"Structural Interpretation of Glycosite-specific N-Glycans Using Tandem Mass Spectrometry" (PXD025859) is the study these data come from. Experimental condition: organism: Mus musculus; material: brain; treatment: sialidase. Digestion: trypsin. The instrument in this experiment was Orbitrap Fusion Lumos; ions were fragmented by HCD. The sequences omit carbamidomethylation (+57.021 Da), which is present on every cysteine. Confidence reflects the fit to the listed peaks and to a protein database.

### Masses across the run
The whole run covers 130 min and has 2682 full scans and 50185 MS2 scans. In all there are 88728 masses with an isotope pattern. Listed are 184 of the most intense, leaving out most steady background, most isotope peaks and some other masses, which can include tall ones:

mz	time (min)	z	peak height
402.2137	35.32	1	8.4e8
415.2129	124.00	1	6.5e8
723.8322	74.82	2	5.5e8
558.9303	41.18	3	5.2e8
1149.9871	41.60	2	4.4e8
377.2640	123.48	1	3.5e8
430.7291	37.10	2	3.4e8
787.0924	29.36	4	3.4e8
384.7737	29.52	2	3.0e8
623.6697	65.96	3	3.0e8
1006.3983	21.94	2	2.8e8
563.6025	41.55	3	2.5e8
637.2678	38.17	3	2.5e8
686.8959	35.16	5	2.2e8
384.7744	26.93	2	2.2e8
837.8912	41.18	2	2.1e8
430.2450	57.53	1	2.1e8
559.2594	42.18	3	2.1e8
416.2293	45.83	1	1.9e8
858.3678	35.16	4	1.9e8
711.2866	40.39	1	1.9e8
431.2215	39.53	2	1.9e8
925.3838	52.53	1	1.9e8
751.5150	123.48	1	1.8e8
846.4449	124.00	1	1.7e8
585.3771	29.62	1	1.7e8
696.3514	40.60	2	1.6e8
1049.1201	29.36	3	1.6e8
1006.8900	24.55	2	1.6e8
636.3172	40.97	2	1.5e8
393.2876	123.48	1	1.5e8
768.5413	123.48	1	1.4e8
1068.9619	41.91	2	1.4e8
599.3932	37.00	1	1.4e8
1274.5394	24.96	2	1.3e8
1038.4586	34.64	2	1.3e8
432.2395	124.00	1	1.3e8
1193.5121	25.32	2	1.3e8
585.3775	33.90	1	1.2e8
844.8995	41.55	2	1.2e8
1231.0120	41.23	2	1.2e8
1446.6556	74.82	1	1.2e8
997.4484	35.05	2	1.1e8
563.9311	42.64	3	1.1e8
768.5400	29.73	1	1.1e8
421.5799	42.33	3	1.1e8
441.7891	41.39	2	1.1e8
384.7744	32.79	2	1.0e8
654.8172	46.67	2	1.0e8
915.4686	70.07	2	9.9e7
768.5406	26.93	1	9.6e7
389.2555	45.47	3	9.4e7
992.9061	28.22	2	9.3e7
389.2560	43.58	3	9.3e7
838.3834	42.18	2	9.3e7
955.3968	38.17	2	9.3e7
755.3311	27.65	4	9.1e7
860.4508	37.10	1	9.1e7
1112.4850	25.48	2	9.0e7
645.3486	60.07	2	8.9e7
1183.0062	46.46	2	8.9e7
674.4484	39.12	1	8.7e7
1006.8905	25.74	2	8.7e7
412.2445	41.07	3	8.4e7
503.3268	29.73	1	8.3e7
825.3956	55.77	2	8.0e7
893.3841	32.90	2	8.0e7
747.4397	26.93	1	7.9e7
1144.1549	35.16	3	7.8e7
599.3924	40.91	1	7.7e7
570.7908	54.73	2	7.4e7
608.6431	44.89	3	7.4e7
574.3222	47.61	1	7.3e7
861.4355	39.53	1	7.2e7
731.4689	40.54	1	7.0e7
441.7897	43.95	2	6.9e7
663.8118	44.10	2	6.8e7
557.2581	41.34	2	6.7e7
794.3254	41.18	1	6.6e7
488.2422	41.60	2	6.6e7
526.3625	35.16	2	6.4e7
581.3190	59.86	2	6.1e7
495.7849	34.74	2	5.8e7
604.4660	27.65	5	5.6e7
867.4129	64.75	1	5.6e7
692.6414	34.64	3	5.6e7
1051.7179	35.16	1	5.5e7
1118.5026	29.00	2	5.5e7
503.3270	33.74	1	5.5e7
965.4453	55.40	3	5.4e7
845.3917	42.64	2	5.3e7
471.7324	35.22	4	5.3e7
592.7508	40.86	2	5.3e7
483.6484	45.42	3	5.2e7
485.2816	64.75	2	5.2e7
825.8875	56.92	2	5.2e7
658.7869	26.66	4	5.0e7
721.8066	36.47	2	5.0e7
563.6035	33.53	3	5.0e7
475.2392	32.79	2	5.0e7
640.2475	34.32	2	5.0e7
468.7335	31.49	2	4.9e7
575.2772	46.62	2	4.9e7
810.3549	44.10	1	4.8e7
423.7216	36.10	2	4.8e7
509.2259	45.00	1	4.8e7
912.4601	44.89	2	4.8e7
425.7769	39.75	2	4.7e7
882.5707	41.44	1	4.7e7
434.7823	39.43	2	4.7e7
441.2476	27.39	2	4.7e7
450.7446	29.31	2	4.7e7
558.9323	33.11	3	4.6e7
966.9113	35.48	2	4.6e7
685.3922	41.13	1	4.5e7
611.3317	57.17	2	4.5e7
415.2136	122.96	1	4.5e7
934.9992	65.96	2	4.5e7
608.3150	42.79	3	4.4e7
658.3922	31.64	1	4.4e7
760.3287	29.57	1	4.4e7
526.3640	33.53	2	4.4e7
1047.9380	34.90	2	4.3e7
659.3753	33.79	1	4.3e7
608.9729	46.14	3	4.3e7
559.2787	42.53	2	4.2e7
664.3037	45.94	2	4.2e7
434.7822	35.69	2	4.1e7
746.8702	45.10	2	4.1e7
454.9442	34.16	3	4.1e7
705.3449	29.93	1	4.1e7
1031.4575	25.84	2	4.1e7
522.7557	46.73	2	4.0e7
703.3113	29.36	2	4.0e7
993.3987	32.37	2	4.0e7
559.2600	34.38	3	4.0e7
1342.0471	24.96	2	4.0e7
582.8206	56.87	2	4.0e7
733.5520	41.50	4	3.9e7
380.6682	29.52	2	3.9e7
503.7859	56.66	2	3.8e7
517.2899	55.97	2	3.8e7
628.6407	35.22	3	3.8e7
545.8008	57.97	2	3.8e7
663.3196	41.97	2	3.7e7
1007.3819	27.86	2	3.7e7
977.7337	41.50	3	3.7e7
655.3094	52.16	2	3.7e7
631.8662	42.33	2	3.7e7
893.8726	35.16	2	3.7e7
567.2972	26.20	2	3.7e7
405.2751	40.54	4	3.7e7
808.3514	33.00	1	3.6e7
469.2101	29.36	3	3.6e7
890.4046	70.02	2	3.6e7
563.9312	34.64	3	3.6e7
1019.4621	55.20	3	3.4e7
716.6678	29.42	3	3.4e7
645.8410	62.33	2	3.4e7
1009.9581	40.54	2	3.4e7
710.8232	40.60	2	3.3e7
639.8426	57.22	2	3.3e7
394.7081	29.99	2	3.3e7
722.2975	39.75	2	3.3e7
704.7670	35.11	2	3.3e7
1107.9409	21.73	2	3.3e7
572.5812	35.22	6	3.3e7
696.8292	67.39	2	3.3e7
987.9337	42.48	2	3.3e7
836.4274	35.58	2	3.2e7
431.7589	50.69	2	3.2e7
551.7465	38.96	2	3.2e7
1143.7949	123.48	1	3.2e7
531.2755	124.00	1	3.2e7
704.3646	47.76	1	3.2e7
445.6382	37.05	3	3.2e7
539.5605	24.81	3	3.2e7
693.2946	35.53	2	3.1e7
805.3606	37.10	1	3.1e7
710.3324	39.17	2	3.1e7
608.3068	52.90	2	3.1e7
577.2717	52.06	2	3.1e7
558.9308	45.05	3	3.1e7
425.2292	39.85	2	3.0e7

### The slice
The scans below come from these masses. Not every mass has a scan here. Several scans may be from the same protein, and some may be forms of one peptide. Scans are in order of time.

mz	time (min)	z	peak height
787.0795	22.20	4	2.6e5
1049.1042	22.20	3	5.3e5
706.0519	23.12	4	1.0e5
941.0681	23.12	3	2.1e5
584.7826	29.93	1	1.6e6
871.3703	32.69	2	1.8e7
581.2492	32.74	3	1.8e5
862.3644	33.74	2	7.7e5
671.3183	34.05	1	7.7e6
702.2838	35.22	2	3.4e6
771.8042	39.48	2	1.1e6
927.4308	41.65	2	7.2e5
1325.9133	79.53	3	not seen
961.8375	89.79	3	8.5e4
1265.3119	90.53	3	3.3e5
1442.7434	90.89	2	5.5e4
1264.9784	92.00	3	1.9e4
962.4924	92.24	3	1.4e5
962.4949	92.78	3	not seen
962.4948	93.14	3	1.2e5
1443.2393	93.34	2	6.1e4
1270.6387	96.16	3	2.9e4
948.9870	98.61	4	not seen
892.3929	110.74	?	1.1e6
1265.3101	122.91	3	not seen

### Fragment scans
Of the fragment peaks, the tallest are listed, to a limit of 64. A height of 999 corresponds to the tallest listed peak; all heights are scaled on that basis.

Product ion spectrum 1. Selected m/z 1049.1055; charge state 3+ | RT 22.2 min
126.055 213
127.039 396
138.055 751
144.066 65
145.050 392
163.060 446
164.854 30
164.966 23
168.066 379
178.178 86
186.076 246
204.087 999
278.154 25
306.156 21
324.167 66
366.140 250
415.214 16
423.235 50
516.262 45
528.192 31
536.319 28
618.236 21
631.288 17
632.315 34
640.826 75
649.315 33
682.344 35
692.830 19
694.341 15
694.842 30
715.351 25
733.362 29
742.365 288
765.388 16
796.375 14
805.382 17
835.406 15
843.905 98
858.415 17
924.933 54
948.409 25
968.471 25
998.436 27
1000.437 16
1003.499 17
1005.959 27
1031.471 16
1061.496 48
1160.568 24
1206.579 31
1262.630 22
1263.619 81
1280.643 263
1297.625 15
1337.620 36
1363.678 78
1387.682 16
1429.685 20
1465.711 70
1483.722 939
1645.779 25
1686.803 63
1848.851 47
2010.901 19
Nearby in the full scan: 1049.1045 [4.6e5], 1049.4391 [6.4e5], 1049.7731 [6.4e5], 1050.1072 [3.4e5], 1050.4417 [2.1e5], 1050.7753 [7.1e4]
Possible sequences:
#1 VSHVLNDTHMK carrying about 1865 Da of N-glycan of unsettled composition [fairly confident]
Labelled peaks: 204.087 HexNAc; 1483.722 Y1; 138.055 HexNAc fragment; 168.066 HexNAc-2H2O; 742.365 Y1^2; 1280.643 Y0; 366.140 HexHexNAc; 186.076 HexNAc-H2O; 843.905 Y2^2; 640.826 Y0^2; 324.167 b3; 144.066 HexNAc fragment; 1686.803 Y2; 924.933 Y3^2; 423.235 b4; 1848.851 Y3; 516.262 y4; 528.192 Hex2HexNAc; 536.319 b5; 1005.959 Y4^2; 278.154 y2; 306.156 b3-18; 2010.901 Y4; 858.415 y7; 631.288 y5; 1003.499 b9; 415.214 y3; 765.388 b7

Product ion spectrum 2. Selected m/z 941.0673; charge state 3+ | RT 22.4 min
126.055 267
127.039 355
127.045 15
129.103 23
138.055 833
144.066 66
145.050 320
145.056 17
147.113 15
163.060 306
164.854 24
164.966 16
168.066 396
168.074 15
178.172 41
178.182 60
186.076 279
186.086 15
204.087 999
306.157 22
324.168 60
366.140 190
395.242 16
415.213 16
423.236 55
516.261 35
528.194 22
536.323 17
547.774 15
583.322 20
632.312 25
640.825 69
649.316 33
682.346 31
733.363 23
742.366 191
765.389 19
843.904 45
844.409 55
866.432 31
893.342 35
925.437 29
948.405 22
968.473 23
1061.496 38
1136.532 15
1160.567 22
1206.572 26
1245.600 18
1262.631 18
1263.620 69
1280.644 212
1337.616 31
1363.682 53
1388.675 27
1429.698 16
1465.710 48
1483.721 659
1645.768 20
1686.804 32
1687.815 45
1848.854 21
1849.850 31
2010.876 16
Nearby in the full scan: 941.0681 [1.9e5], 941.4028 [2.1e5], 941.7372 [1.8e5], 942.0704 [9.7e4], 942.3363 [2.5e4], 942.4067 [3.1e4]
Possible sequences:
#1 VSHVLN[+1540.5285]DTHMK [fairly confident]
Labelled peaks: 204.087 HexNAc; 138.055 HexNAc fragment; 1483.721 Y1; 168.066 HexNAc-2H2O; 186.076 HexNAc-H2O; 1280.644 Y0; 742.366 Y1^2; 366.140 HexHexNAc; 640.825 Y0^2; 144.066 HexNAc fragment; 324.168 b3; 844.409 Y2^2 iso1; 423.236 b4; 843.904 Y2^2; 1687.815 Y2 iso1; 516.261 y4; 1686.804 Y2; 1849.850 Y3 iso1; 866.432 b8; 129.103 y1-18; 306.157 b3-18; 528.194 Hex2HexNAc; 1848.854 Y3; 765.389 b7; 536.323 b5; 415.213 y3; 395.242 a4; 147.113 y1; 547.774 y9^2

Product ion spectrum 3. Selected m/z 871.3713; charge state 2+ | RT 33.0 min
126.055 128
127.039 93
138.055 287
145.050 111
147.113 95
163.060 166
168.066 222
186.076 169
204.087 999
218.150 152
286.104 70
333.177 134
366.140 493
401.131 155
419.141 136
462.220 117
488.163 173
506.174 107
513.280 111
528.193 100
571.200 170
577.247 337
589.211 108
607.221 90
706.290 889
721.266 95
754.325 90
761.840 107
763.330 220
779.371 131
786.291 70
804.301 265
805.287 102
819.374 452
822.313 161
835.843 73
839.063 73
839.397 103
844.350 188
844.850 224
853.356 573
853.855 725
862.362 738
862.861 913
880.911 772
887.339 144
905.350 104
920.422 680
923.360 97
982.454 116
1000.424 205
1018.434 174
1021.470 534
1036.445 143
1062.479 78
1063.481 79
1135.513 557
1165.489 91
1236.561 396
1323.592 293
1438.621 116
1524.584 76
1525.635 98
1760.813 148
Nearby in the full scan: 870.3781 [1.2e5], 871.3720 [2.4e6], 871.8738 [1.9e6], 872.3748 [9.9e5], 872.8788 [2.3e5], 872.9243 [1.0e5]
Possible sequences:
#1 ESSDSTNTTIEDEDAK [confident]
Labelled peaks: 862.861 precursor-17^2; 706.290 y6; 862.362 precursor-18^2; 920.422 y8; 1135.513 y10; 1021.470 y9; 819.374 y7; 1236.561 y11; 577.247 y5; 1323.592 y12; 804.301 b8-18; 763.330 y14^2; 1018.434 b10-18; 488.163 b5-18; 822.313 b8; 401.131 b4-18; 218.150 y2; 1036.445 b10; 419.141 b4; 333.177 y3; 462.220 y4; 1438.621 y13; 589.211 b6-18; 506.174 b5; 905.350 b9-18; 805.287 b8-17; 923.360 b9; 147.113 y1; 721.266 b7; 1165.489 b11; 754.325 y14-18^2; 607.221 b6; 1524.584 b14; 286.104 b3-18

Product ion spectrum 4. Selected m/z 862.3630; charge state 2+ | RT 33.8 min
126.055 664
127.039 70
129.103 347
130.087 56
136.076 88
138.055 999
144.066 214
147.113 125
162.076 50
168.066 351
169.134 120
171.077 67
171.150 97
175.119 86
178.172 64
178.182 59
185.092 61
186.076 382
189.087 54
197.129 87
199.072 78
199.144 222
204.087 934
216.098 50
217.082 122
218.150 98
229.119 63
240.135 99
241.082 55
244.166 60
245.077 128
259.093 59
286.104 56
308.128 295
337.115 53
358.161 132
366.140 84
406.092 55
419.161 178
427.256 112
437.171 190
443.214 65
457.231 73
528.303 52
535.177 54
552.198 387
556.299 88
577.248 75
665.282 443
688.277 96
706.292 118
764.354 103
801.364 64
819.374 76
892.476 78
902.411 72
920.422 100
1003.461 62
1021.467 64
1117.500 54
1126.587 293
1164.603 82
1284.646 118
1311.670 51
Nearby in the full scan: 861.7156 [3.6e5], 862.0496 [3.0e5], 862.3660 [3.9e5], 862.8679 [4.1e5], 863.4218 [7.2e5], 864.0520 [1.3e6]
Possible sequences:
#1 ESSD[-18.0106]STNTTIEDEDAK [doubtful]
#2 ESSDSTNT[-18.0106]TIEDEDAK [doubtful]
#3 ESSDS[-18.0106]TNTTIEDEDAK [doubtful]
#4 ESSDST[-18.0106]NTTIEDEDAK [doubtful]
The fragments leave the site open.
Labelled peaks, assuming the first: 129.103 y1-18; 147.113 y1; 217.082 b2; 706.292 y6; 920.422 y8; 218.150 y2; 688.277 y6-18; 199.072 b2-18; 819.374 y7; 577.248 y5; 902.411 y8-18; 801.364 y7-18; 1021.467 y9; 1003.461 y9-18; 130.087 y1-17; 286.104 b3-18; 189.087 a2; 1117.500 y10-18

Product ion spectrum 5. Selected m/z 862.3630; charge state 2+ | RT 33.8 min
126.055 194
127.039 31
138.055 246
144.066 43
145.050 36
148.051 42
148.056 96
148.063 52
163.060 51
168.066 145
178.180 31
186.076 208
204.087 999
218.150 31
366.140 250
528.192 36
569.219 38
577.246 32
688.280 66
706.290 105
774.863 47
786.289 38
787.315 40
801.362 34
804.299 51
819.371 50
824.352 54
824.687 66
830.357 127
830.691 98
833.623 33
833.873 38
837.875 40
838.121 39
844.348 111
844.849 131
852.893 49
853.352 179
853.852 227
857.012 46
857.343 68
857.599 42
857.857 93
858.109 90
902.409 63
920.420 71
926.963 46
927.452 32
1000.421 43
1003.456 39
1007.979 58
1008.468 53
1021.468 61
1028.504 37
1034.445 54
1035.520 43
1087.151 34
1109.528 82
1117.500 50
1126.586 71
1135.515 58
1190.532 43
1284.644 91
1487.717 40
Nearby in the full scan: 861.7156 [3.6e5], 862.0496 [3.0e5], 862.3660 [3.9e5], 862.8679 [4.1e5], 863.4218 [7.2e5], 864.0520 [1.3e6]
Possible sequences:
#1 ESSD[-18.0106]STNTTIEDEDAK [doubtful]
#2 ES[-18.0106]SDSTNTTIEDEDAK [doubtful]
#3 ESS[-18.0106]DSTNTTIEDEDAK [doubtful]
#4 ESSDS[-18.0106]TNTTIEDEDAK [doubtful]
The fragments leave the site open.
Labelled peaks, assuming the first: 853.852 precursor-17^2; 853.352 precursor-18^2; 706.290 y6; 920.420 y8; 688.280 y6-18; 902.409 y8-18; 1021.468 y9; 1135.515 y10; 804.299 b8; 1117.500 y10-18; 819.371 y7; 1000.421 b10-18; 1003.456 y9-18; 786.289 b8-18; 801.362 y7-18; 577.246 y5; 218.150 y2

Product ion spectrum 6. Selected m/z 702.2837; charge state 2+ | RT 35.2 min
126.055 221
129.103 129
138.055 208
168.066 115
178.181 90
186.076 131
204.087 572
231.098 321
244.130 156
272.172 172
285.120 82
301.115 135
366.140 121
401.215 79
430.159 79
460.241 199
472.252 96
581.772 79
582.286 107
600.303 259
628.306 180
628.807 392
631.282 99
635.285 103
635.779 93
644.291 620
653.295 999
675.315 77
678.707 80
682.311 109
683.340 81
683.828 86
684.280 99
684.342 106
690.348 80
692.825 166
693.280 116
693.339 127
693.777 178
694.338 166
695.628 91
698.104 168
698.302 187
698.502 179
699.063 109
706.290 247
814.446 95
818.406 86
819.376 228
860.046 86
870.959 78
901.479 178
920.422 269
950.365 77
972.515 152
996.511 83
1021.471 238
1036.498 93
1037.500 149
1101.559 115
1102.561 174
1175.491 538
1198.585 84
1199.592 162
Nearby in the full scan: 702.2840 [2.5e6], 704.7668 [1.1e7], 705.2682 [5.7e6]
Against scan 3, the neutral mass is about 338.18 Da lighter. Recurring here: that scan's y6, y7, y8 and y9.
Possible sequences:
#1 S[+79.9663]TNTTIEDEDAK [leaning]
#2 ST[+79.9663]NTTIEDEDAK [doubtful]
The fragments leave the site open.
Labelled peaks, assuming the first: 653.295 precursor-98^2; 920.422 y8; 600.303 b6-98; 706.290 y6; 1021.471 y9; 819.376 y7; 693.777 precursor-17^2; 129.103 y1-18; 693.280 precursor-18^2; 285.120 b3-98

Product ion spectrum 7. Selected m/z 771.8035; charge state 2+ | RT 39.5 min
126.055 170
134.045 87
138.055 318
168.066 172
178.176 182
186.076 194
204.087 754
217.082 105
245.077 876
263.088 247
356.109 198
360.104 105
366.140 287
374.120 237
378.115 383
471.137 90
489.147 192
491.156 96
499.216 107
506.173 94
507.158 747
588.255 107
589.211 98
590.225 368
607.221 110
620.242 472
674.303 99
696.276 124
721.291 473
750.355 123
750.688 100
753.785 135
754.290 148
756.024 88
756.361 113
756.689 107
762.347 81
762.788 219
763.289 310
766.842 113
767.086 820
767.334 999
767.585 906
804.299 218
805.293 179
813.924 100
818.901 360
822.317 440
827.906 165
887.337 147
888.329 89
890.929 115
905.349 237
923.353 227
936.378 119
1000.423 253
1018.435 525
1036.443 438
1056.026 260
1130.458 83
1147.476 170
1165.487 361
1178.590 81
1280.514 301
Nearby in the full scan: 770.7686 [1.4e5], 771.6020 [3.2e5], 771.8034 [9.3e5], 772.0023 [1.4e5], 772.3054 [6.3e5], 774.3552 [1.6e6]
Against scan 3, this peptide measures about 199.14 Da lighter. The peaks in common include that scan's b5, b6, b8, b9, b10 and b11. Shifted by that mass: that scan's y3 to 134.045 (y1 here), y4 to 263.088 (y2 here), y5 to 378.115 (y3 here), y6 to 507.158 (y4 here), y7 to 620.242 (y5 here).
Possible sequences:
#1 ESSDSTNTTIEDED [confident]
Labelled peaks: 245.077 y2-18; 507.158 y4; 1018.435 b10-18; 721.291 y6; 620.242 y5; 822.317 b8; 1036.443 b10; 378.115 y3; 1165.487 b11; 763.289 precursor-17^2; 1280.514 b12; 263.088 y2; 374.120 int. EDE; 905.349 b9-18; 923.353 b9; 762.788 precursor-18^2; 804.299 b8-18; 356.109 int. EDE-18; 489.147 y4-18; 805.293 b8-17; 1147.476 b11-18; 936.378 y8; 607.221 b6; 360.104 y3-18; 217.082 b2; 589.211 b6-18; 506.173 b5; 134.045 y1

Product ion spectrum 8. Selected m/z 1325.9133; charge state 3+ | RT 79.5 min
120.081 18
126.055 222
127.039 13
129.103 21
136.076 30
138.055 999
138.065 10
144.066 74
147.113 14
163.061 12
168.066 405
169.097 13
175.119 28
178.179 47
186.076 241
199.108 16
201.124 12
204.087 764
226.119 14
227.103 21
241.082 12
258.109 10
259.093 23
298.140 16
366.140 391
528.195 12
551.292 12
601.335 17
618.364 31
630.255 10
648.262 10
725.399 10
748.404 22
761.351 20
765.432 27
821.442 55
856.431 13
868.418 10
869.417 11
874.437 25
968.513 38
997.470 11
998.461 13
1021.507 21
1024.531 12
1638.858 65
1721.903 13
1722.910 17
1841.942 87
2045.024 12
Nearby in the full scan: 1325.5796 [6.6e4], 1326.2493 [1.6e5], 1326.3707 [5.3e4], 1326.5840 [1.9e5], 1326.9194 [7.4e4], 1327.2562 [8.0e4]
Possible sequences:
#1 MTQESALIFPFLNK plus an N-glycan near 2337 Da; its composition is open [fairly confident]
Labelled peaks: 138.055 HexNAc fragment; 204.087 HexNAc; 168.066 HexNAc-2H2O; 366.140 HexHexNAc; 186.076 HexNAc-H2O; 1841.942 Y1; 144.066 HexNAc fragment; 1638.858 Y0; 618.364 y5; 765.432 y6; 874.437 b8; 748.404 y6-17; 129.103 y1-18; 1021.507 b9; 761.351 b7; 120.081 F immonium; 601.335 y5-17; 147.113 y1; 856.431 b8-18; 2045.024 Y2; 528.195 Hex2HexNAc; 258.109 int. QE; 630.255 b6-18; 648.262 b6

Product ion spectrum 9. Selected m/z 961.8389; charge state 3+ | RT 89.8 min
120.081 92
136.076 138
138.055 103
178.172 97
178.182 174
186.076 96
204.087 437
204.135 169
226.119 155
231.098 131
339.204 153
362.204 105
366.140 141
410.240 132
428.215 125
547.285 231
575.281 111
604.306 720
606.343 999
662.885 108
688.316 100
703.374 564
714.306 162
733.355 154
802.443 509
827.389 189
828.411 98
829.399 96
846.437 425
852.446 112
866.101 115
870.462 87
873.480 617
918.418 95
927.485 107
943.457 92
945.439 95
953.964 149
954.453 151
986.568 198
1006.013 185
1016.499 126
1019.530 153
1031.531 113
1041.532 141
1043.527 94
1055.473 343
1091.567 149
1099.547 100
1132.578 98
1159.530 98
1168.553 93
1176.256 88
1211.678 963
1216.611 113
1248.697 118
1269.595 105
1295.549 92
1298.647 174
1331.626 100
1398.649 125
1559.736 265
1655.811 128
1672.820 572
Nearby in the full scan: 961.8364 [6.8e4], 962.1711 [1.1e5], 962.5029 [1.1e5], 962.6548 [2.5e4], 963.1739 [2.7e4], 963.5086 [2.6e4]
Possible sequences:
#1 LQDAFSAIGQNADLDLPQIAVVGGQSAGK [confident]
Labelled peaks: 606.343 y13^2; 1211.678 y13; 604.306 y7; 873.480 y10; 1672.820 b16; 703.374 y8; 802.443 y9; 846.437 b8; 1559.736 b15; 547.285 y6; 986.568 y11; 204.135 y2; 226.119 int. PQ; 733.355 b7; 339.204 int. LPQ; 1019.530 y21^2; 410.240 int. PQIA; 428.215 b4; 575.281 b5; 662.885 y14^2; 362.204 y4; 1331.626 b13; 120.081 F immonium

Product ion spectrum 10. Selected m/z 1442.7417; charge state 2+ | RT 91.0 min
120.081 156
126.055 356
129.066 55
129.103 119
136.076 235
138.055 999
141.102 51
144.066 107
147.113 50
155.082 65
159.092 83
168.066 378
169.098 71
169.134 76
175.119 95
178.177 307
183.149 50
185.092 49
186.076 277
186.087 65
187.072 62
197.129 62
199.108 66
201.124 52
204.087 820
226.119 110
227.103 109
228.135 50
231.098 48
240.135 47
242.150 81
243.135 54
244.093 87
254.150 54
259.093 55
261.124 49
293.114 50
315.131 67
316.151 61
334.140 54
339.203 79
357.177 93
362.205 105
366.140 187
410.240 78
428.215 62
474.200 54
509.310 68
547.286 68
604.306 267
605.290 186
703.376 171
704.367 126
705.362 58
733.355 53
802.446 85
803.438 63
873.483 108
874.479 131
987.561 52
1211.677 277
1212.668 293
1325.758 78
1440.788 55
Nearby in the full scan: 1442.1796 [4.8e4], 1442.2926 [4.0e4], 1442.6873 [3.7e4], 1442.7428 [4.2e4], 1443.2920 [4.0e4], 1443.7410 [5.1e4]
Compared with scan 9, this peptide measures about 0.97 Da heavier. Recurring here: that scan's b4, b7, y4, y6, y7, y8, y9 and y10. Moved by the same mass: scan 9's y13 to 1212.668.
Possible sequences:
#1 LQDAFSAIGQNADLDLPQ[+0.9840]IAVVGGQSAGK [leaning]
Labelled peaks: 1212.668 y13; 604.306 y7; 703.376 y8; 120.081 F immonium; 129.103 y1-18; 873.483 y10; 362.205 y4; 357.177 b3; 802.446 y9; 242.150 b2; 1325.758 y14; 547.286 y6; 315.131 int. QDA; 428.215 b4; 705.362 a7; 1440.788 y15; 334.140 int. DAF; 733.355 b7; 147.113 y1

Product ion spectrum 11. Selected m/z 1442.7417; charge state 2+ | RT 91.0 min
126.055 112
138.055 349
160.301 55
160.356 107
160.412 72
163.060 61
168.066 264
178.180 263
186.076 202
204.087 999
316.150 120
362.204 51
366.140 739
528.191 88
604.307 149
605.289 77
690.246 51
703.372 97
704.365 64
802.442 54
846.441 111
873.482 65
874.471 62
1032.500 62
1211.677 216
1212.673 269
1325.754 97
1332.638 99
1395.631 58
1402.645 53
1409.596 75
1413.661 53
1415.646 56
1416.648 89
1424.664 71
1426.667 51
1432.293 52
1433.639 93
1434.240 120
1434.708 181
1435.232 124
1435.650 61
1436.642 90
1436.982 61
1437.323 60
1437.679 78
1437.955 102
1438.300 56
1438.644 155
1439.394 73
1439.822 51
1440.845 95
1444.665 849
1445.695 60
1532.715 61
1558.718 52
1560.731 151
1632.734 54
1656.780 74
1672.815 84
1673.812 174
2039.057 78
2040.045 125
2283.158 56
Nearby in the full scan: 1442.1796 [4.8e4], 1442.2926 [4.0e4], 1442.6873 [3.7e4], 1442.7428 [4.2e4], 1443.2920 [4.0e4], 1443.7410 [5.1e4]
Compared with scan 9, the neutral mass is about 0.97 Da heavier. Shared peaks include scan 9's b8, y4, y7, y8, y9, y10 and y13. Shifted by that mass: that scan's b15 to 1560.731, b16 to 1673.812.
Possible sequences:
#1 LQDAFSAIGQ[+0.9840]NADLDLPQIAVVGGQSAGK [leaning]
Labelled peaks: 1212.673 y13 iso1; 1211.677 y13; 1673.812 b16; 1560.731 b15; 604.307 y7; 2040.045 y21 iso1; 1434.240 precursor-17^2; 846.441 b8; 703.372 y8; 2039.057 y21; 1656.780 b16-17; 873.482 y10; 1032.500 b10; 1445.695 b14; 802.442 y9; 362.204 y4

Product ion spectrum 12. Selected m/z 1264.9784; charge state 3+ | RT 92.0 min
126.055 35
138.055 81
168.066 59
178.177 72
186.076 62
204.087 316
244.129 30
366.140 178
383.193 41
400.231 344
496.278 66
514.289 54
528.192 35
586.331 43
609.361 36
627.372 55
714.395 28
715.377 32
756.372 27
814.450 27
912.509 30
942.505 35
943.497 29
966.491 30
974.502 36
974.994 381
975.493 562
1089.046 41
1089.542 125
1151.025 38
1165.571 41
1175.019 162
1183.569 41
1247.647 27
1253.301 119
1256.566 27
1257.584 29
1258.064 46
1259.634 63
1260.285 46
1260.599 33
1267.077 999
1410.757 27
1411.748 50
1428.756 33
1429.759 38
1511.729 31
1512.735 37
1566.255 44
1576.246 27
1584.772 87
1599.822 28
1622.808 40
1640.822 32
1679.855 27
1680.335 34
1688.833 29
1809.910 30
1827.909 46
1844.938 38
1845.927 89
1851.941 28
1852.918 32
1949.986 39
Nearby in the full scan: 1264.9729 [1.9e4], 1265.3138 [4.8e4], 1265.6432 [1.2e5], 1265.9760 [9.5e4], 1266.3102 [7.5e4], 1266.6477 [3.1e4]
Possible sequences:
#1 EALSIIGDINTTTVSTPMPPPVDDSWLQVQ[+0.9840]SVPAGR [fairly confident]
Labelled peaks: 975.493 y18^2 iso1; 974.994 y18^2; 400.231 y4; 496.278 b5-18; 627.372 b6; 514.289 b5; 1411.748 b14-17; 1827.909 b18-17; 586.331 y6; 1089.046 y20^2; 383.193 b4-18; 1844.938 b18; 1429.759 b14 iso1; 609.361 b6-18; 942.505 y9; 1428.756 b14; 1640.822 y15-17; 715.377 y7; 966.491 y18-17^2; 912.509 b9; 1599.822 b16-17; 1851.941 y17; 1410.757 b14-18; 814.450 y8

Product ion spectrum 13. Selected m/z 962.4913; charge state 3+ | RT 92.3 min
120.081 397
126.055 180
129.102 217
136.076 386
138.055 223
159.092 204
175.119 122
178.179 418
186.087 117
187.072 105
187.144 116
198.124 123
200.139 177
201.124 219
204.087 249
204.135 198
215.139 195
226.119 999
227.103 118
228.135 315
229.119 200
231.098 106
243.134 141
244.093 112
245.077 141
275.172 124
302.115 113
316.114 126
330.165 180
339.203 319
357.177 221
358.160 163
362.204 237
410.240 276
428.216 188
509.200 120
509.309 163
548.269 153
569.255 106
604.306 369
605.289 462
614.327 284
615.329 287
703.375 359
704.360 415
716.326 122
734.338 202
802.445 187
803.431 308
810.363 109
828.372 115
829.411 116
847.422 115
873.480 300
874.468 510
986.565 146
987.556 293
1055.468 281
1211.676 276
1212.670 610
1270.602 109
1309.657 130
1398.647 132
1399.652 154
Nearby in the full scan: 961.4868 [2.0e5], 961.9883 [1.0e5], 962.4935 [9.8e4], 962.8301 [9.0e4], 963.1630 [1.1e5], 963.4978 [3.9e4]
Possible sequences:
#1 LQ[+0.9840]DAFSAIGQNADLDLPQIAVVGGQ[+0.9840]SAGK [fairly confident]
#2 LQ[+0.9840]DAFSAIGQNADLDLPQ[+0.9840]IAVVGGQSAGK [doubtful]
The fragments leave the site open.
Labelled peaks, assuming the first: 1212.670 y13; 874.468 y10; 605.289 y7; 704.360 y8; 120.081 F immonium; 339.203 int. LPQ; 803.431 y9; 987.556 y11; 410.240 int. PQIA; 362.204 y4; 129.102 y1-18; 734.338 b7; 204.135 y2; 215.139 a2; 330.165 a3; 358.160 b3; 509.309 int. PQIAV; 548.269 y6; 243.134 b2; 316.114 int. Q[+0.9840]DA; 275.172 y3; 716.326 b7-18; 829.411 b8-18; 847.422 b8; 244.093 int. GGQ[+0.9840]

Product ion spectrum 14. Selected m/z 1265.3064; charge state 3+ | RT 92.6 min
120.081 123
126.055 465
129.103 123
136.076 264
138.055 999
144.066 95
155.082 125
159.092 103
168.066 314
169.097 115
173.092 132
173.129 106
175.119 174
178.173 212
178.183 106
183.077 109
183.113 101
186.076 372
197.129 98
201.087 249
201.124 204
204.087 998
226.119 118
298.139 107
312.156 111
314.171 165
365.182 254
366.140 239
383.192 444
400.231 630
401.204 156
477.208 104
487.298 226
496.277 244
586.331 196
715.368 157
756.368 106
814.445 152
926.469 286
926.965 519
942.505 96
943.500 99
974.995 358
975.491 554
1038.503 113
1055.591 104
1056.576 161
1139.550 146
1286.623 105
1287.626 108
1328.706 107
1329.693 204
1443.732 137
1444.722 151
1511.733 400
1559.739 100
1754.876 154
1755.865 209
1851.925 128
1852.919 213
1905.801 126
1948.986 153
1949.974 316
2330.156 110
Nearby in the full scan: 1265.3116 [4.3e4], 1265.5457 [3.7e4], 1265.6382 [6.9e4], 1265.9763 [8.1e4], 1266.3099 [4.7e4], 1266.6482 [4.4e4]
Possible sequences:
#1 EALSIIGDINTTTVSTPMPPPVDDSWLQ[+0.9840]VQ[+0.9840]SVPAGR [tentative]
#2 EALSIIGDINTTTVSTPMPPPVDDSWLQVQ[+0.9840]SVPAGR with an M+1 precursor [doubtful]
#3 EALSIIGDIN[+0.9840]TTTVSTPMPPPVDDSWLQVQ[+0.9840]SVPAGR [doubtful]
Labelled peaks, assuming the first: 400.231 y4; 975.491 y18^2; 926.965 y17^2; 383.192 b4-18; 1949.974 y18; 926.469 y9-17; 201.087 b2; 496.277 b5-18; 1852.919 y17; 1755.865 y16; 201.124 int. LS; 1329.693 b13; 586.331 y6; 175.119 y1; 314.171 b3; 1056.576 y10; 715.368 y7; 401.204 b4; 814.445 y8; 1444.722 y13; 173.092 a2; 226.119 int. PAG; 169.097 int. PA; 312.156 int. PVD; 183.077 b2-18; 173.129 int. LS-28; 159.092 W immonium; 183.113 int. LS-18; 1559.739 y14; 943.500 y9; 197.129 int. PV

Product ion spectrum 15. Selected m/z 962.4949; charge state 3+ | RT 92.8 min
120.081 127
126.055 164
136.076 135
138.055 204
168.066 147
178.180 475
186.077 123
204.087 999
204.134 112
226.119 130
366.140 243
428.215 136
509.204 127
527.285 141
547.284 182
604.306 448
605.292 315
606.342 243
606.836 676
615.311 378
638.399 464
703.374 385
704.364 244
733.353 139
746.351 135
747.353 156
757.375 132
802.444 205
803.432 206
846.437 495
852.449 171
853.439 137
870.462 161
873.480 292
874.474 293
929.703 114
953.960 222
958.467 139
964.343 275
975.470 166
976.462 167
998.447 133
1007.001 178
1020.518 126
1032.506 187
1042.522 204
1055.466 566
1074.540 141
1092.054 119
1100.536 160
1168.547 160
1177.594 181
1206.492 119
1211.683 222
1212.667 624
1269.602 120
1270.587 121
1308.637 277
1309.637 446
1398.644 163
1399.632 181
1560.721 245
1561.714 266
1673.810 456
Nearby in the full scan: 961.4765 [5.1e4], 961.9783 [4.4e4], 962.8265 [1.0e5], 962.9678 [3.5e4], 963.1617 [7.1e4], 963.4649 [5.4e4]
Relative to scan 9, the neutral mass is about 1.97 Da heavier. Recurring here: scan 9's b7, b8, y2, y6, y7, y8, y9 and y10. Shifted by that mass, divided by the ion's charge: that scan's y21^2 to 1020.518.
Possible sequences:
#1 LQDAFSAIGQ[+0.9840]NADLDLPQ[+0.9840]IAVVGGQSAGK [leaning]
#2 LQDAFSAIGQN[+0.9840]ADLDLPQ[+0.9840]IAVVGGQSAGK [doubtful]
The fragments leave the site open.
Labelled peaks, assuming the first: 606.836 y13^2; 1212.667 y13; 846.437 b8; 1673.810 b16; 604.306 y7; 703.374 y8; 873.480 y10; 1561.714 b15 iso1; 1560.721 b15; 802.444 y9; 1032.506 b10; 547.284 y6; 870.462 y18^2; 733.353 b7; 428.215 b4; 120.081 F immonium; 1020.518 y21^2; 204.134 y2

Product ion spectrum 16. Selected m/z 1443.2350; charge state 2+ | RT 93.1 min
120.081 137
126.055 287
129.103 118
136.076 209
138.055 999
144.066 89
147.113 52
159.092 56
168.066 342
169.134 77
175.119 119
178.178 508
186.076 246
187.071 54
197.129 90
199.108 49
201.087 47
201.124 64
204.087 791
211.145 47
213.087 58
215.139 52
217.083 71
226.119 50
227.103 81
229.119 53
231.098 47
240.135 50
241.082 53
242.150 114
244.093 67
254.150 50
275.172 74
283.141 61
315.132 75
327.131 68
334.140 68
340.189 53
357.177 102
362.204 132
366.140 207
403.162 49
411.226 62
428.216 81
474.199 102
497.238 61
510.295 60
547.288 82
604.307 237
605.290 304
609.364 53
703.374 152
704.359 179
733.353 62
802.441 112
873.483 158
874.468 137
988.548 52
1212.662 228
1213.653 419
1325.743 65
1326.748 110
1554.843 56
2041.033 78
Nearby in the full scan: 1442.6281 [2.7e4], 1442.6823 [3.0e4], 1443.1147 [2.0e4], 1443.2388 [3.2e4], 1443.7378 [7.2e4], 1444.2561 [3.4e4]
The same neutral mass as scan 13, at another charge. A modification may sit on another residue here, which would move the fragments between the two sites. Shared peaks include that scan's y3, y4 and y13.
Possible sequences:
#1 LQDAFSAIGQ[+0.9840]NADLDLPQ[+0.9840]IAVVGGQSAGK [tentative]
#2 LQDAFSAIGQN[+0.9840]ADLDLPQ[+0.9840]IAVVGGQSAGK [doubtful]
#3 LQDAFSAIGQNADLDLPQ[+0.9840]IAVVGGQSAGK with an M+1 precursor [doubtful]
Labelled peaks, assuming the first: 604.307 y7; 1212.662 y13; 873.483 y10; 703.374 y8; 120.081 F immonium; 362.204 y4; 129.103 y1-18; 242.150 b2; 802.441 y9; 357.177 b3; 547.288 y6; 428.216 b4; 315.132 int. QDA; 275.172 y3; 334.140 int. DAF; 1325.743 y14; 733.353 b7; 411.226 int. PQ[+0.9840]IA; 510.295 int. PQ[+0.9840]IAV; 609.364 int. PQ[+0.9840]IAVV; 340.189 int. LPQ[+0.9840]; 147.113 y1

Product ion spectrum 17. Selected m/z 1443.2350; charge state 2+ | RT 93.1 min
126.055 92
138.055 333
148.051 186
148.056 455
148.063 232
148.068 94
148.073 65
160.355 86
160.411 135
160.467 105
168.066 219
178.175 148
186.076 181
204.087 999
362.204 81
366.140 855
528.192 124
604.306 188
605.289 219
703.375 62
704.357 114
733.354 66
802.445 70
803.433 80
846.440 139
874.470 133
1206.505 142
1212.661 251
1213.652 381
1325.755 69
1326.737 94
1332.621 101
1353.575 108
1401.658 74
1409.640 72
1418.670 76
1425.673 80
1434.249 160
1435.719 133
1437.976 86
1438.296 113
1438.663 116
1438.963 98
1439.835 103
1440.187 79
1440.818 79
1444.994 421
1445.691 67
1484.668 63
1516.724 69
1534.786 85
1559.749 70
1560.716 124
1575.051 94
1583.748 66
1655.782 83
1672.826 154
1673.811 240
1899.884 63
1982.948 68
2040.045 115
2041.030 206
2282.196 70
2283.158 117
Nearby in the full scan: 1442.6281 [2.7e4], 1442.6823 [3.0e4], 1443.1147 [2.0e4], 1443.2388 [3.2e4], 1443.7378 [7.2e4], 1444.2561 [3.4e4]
The same neutral mass as scan 13, at another charge. A modification may sit on another residue here, which would move the fragments between the two sites. Shared peaks include that scan's y4, y7, y8, y9, y10 and y13.
Possible sequences:
#1 LQDAFSAIGQ[+0.9840]NADLDLPQIAVVGGQ[+0.9840]SAGK [tentative]
#2 LQDAFSAIGQN[+0.9840]ADLDLPQIAVVGGQ[+0.9840]SAGK [doubtful]
The fragments leave the site open.
Labelled peaks, assuming the first: 1212.661 y13; 1673.811 b16; 605.289 y7; 1434.249 precursor-18^2; 846.440 b8; 874.470 y10; 1560.716 b15; 2040.045 y21; 704.357 y8; 1332.621 b13; 1655.782 b16-18; 362.204 y4; 803.433 y9; 1325.755 y14; 1445.691 b14; 733.354 b7

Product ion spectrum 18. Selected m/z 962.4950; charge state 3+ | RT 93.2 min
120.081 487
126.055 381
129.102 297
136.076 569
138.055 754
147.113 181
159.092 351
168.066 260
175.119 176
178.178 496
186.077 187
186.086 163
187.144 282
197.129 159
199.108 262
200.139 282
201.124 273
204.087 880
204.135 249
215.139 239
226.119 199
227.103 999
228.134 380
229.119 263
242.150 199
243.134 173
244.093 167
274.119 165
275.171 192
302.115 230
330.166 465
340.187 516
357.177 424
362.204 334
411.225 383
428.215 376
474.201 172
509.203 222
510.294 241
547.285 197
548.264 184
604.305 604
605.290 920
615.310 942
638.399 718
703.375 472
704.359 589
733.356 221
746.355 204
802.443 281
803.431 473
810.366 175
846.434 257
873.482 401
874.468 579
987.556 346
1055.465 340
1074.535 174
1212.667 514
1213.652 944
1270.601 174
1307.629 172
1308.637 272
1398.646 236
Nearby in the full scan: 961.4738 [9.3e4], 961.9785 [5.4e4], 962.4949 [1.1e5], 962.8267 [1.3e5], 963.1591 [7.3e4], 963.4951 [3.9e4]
Possible sequences:
#1 LQDAFSAIGQNADLDLPQ[+0.9840]IAVVGGQ[+0.9840]SAGK [doubtful]
#2 LQDAFSAIGQ[+0.9840]NADLDLPQIAVVGGQ[+0.9840]SAGK [doubtful]
#3 LQDAFSAIGQNADLDLPQIAVVGGQ[+0.9840]SAGK with an M+1 precursor [doubtful]
#4 LQDAFSAIGQN[+0.9840]ADLDLPQIAVVGGQ[+0.9840]SAGK [doubtful]
Labelled peaks, assuming the first: 1213.652 y13; 605.290 y7; 704.359 y8; 874.468 y10; 340.187 int. LPQ[+0.9840]; 120.081 F immonium; 803.431 y9; 357.177 b3; 411.225 int. PQ[+0.9840]IA; 428.215 b4; 987.556 y11; 362.204 y4; 129.102 y1-18; 846.434 b8; 204.135 y2; 510.294 int. PQ[+0.9840]IAV; 733.356 b7; 242.150 b2; 275.171 y3; 548.264 y6; 147.113 y1; 244.093 int. GGQ[+0.9840]

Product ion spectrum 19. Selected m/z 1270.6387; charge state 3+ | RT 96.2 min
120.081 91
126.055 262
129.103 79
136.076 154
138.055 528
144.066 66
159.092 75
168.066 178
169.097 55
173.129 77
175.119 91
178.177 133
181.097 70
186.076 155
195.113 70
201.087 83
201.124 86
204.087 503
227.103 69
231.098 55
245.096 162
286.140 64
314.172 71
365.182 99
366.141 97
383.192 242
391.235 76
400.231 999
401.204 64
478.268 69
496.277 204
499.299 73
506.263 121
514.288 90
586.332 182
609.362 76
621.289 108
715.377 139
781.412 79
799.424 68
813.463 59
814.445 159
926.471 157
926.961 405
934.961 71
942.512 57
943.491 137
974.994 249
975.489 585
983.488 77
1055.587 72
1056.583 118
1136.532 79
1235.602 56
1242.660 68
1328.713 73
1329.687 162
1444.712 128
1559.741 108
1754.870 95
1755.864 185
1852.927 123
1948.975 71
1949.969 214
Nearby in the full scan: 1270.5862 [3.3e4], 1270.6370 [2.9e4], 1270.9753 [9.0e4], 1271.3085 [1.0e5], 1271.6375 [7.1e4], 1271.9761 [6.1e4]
Compared with scan 12, the neutral mass is about 16.98 Da heavier. Recurring here: that scan's b5, y4, y6, y7 and y8.
Possible sequences:
#1 EALSIIGDINTTTVSTPM[+15.9949]PPPVDDSWLQ[+0.9840]VQ[+0.9840]SVPAGR [fairly confident]
Labelled peaks: 400.231 y4; 975.489 y18^2; 926.961 y17^2; 383.192 b4-18; 1949.969 y18; 496.277 b5-18; 1755.864 y16; 586.332 y6; 1329.687 b13; 245.096 int. PM[+15.9949]; 814.445 y8; 926.471 y9-17; 715.377 y7; 943.491 y9; 1444.712 y13; 1852.927 y17; 506.263 int. PPPVD; 1056.583 y10; 1559.741 y14; 621.289 int. PPPVDD; 175.119 y1; 514.288 b5; 201.124 int. LS; 201.087 b2; 781.412 b8-18; 173.129 int. LS-28; 391.235 int. PPPV; 609.362 b6-18; 159.092 W immonium; 499.299 y5; 314.172 b3; 195.113 int. PP; 799.424 b8; 1242.660 y11; 286.140 int. IGD; 401.204 b4; 169.097 int. PA

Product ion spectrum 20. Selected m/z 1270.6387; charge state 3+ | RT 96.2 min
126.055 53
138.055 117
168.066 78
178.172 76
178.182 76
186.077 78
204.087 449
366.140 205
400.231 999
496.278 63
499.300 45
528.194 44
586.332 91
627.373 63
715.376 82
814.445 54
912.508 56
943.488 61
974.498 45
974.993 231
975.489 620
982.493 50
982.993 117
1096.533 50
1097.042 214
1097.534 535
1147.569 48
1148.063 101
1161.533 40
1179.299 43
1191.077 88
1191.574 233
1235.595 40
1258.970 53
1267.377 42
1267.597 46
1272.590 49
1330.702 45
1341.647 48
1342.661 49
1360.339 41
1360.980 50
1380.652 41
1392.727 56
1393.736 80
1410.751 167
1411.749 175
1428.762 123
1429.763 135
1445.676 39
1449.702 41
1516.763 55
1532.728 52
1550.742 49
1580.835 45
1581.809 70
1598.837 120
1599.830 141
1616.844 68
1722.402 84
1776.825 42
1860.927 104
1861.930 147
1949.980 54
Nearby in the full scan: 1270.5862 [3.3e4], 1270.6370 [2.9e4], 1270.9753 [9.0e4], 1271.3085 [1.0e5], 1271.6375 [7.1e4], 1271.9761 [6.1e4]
Same precursor as scan 19 and at about the same time. Recurring here: scan 19's y4, y5, y6, y7, y8, y9, y18 and y18^2.
Possible sequences:
#1 EALSIIGDINTTTVSTPM[+15.9949]PPPVDDSWLQ[+0.9840]VQ[+0.9840]SVPAGR [fairly confident]
Labelled peaks: 400.231 y4; 975.489 y18^2; 1097.534 y20^2; 1191.574 y22^2; 1411.749 b14-17; 1410.751 b14-18; 1861.930 b18 iso1; 1599.830 b16-17; 1429.763 b14 iso1; 1428.762 b14; 1598.837 b16-18; 1860.927 b18; 1148.063 y21^2; 586.332 y6; 715.376 y7; 1616.844 b16; 627.373 b6; 496.278 b5-18; 943.488 y9; 912.508 b9; 814.445 y8; 1949.980 y18; 499.300 y5; 1449.702 y27^2

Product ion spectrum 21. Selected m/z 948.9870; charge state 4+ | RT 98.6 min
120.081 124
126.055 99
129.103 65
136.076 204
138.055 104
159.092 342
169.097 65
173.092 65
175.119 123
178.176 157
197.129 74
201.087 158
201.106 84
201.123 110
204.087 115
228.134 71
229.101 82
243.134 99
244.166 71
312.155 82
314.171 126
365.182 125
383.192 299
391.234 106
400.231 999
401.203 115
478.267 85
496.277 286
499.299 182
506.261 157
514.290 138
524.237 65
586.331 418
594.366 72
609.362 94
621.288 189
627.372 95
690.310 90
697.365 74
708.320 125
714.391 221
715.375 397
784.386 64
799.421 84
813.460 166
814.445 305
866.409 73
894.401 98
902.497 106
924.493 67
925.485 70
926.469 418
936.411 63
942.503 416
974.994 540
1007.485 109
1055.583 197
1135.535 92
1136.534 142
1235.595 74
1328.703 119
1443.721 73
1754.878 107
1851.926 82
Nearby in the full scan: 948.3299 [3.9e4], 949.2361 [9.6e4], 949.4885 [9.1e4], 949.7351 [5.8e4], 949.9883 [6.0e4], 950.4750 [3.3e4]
Same neutral mass as scan 12, in a different charge state, but 7 min later. The peaks in common include scan 12's b6, y4, y6, y7, y8, y9, y17 and y18^2.
Possible sequences:
#1 EALSIIGDINTTTVSTPMPPPVDDSWLQVQ[+0.9840]SVPAGR [leaning]
#2 EALSIIGDINTTTVSTPMPPPVDDSWLQ[+0.9840]VQSVPAGR [doubtful]
The fragments leave the site open.
Labelled peaks, assuming the first: 400.231 y4; 974.994 y18^2; 586.331 y6; 926.469 y17^2; 942.503 y9; 715.375 y7; 159.092 W immonium; 814.445 y8; 383.192 b4-18; 496.277 b5-18; 1055.583 y10; 621.288 int. PPPVDD; 499.299 y5; 201.087 b2; 506.261 int. PPPVD; 514.290 b5; 314.171 b3; 175.119 y1; 1328.703 y12; 401.203 b4; 201.123 int. LS; 1754.878 y16; 391.234 int. PPPV; 627.372 b6; 609.362 b6-18; 799.421 b8; 201.106 int. PM-28; 229.101 int. PM; 312.155 int. PVD; 1851.926 y17; 697.365 y7-18; 197.129 int. PV; 1443.721 y13; 228.134 int. IN; 924.493 y9-18; 169.097 int. PA; 524.237 int. PPVDD; 173.092 a2

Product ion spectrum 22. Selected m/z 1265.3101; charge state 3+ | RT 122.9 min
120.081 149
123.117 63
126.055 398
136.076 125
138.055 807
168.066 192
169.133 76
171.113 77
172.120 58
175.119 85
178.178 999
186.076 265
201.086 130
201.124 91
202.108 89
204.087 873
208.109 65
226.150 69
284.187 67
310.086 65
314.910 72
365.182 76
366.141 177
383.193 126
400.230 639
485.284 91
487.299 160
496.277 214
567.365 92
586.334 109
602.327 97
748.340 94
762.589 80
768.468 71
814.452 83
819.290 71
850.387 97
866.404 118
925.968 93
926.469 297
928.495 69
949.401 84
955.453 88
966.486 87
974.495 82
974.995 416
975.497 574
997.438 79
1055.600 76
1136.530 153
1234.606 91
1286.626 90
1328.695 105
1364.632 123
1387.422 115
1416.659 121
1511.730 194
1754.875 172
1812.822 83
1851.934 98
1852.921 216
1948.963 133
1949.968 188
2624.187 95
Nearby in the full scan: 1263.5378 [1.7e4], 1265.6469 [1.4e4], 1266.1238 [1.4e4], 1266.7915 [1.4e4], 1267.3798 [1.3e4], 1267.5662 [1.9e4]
Possible sequences:
#1 EALSIIGDINTTTVSTPMPPPVDDSWLQVQ[+0.9840]SVPAGR with an M+1 precursor [leaning]
#2 EALSIIGDIN[+0.9840]TTTVSTPMPPPVDDSWLQVQ[+0.9840]SVPAGR [doubtful]
The extra dalton could be deamidation or an isotope peak.
Labelled peaks, assuming the first: 400.230 y4; 975.497 y18^2 iso1; 974.995 y18^2; 926.469 y17^2; 496.277 b5-18; 1949.968 y18 iso1; 1754.875 y16; 1948.963 y18; 201.086 b2; 383.193 b4-18; 586.334 y6; 1328.695 y12; 1851.934 y17; 966.486 y18-17^2; 175.119 y1; 814.452 y8; 1055.600 y10

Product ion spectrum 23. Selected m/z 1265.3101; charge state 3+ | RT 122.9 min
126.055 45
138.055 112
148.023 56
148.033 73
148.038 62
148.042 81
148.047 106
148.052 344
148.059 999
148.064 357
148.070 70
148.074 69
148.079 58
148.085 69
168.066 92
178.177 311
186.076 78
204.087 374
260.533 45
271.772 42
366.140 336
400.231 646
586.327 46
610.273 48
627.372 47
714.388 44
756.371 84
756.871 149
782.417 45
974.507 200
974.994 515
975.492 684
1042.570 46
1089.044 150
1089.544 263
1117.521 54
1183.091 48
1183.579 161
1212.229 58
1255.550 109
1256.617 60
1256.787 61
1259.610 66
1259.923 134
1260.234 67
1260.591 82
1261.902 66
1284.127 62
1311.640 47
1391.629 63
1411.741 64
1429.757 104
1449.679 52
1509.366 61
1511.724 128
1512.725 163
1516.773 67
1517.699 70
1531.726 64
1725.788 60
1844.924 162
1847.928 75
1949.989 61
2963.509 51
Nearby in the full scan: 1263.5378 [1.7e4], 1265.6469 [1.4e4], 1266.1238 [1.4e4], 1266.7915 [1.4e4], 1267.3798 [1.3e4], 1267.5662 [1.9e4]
Possible sequences:
#1 EALSIIGDIN[+0.9840]TTTVSTPMPPPVDDSWLQ[+0.9840]VQSVPAGR [tentative]
#2 EALSIIGDINTTTVSTPMPPPVDDSWLQ[+0.9840]VQSVPAGR with an M+1 precursor [doubtful]
The extra dalton could be deamidation or an isotope peak.
Labelled peaks, assuming the first: 975.492 y18^2 iso1; 400.231 y4; 974.994 y18^2; 1089.544 y20^2 iso1; 1089.044 y20^2; 1429.757 b14; 1516.773 b15; 1259.610 precursor-17^3; 1411.741 b14-18; 1183.091 y22^2; 627.372 b6; 586.327 y6; 714.388 y7

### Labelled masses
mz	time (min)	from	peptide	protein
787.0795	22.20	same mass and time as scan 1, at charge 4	VSHVLNDTHMK carrying about 1865 Da of N-glycan of unsettled composition	Plxnc1
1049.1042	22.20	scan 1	VSHVLNDTHMK, glycosylated (about 1865 Da of glycan, composition uncertain)	Plxnc1
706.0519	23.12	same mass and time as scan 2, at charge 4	VSHVLN[+1540.5285]DTHMK	Plxnc1
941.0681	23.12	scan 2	VSHVLN[+1540.5285]DTHMK	Plxnc1
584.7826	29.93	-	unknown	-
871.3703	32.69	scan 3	ESSDSTNTTIEDEDAK	Camk2b
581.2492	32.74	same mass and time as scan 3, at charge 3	ESSDSTNTTIEDEDAK	Camk2b
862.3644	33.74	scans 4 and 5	ESSD[-18.0106]STNTTIEDEDAK (only a guess)	Camk2b, if the peptide is right
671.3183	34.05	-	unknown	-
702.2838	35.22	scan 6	S[+79.9663]TNTTIEDEDAK (uncertain)	Camk2b, if the peptide is right
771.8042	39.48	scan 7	ESSDSTNTTIEDED	Camk2b
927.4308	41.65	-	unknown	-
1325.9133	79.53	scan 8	MTQESALIFPFLNK with an N-glycan of about 2337 Da, composition not settled	Cadm3
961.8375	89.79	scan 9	LQDAFSAIGQNADLDLPQIAVVGGQSAGK	Dnm1
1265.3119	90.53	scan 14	EALSIIGDINTTTVSTPMPPPVDDSWLQ[+0.9840]VQ[+0.9840]SVPAGR (only a guess)	Dnm1, if the peptide is right
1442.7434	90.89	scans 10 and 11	LQDAFSAIGQ[+0.9840]NADLDLPQIAVVGGQSAGK (uncertain)	Dnm1, if the peptide is right
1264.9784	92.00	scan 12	EALSIIGDINTTTVSTPMPPPVDDSWLQVQ[+0.9840]SVPAGR	Dnm1
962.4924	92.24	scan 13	LQ[+0.9840]DAFSAIGQNADLDLPQIAVVGGQ[+0.9840]SAGK (site uncertain)	Dnm1
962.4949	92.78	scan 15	LQDAFSAIGQ[+0.9840]NADLDLPQ[+0.9840]IAVVGGQSAGK (site uncertain)	Dnm1
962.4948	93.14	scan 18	LQDAFSAIGQNADLDLPQ[+0.9840]IAVVGGQ[+0.9840]SAGK (only a guess)	Dnm1, if the peptide is right
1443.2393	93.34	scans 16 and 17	LQDAFSAIGQ[+0.9840]NADLDLPQ[+0.9840]IAVVGGQSAGK (modification uncertain)	Dnm1
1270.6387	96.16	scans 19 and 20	EALSIIGDINTTTVSTPM[+15.9949]PPPVDDSWLQ[+0.9840]VQ[+0.9840]SVPAGR	Dnm1
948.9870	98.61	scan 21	EALSIIGDINTTTVSTPMPPPVDDSWLQVQ[+0.9840]SVPAGR (site uncertain)	Dnm1
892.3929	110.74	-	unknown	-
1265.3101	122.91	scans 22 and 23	EALSIIGDINTTTVSTPMPPPVDDSWLQVQ[+0.9840]SVPAGR with an M+1 precursor (uncertain)	Dnm1

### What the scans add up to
- Scans 3 and 7: 2 peptides of Calcium/calmodulin-dependent protein kinase type II subunit beta (Camk2b, P28652). These scans cover residues 393-408 of its 542 residues. Scans 4, 5 and 6 may belong here too.
- Scans 9, 12, 13, 15, 16, 17, 19, 20, 21 and 22: 2 peptides of Dynamin-1 (Dnm1, P39053). These scans cover residues 16-44 and 737-772 of its 867 residues. Scans 10, 11, 14, 18 and 23 may belong here too.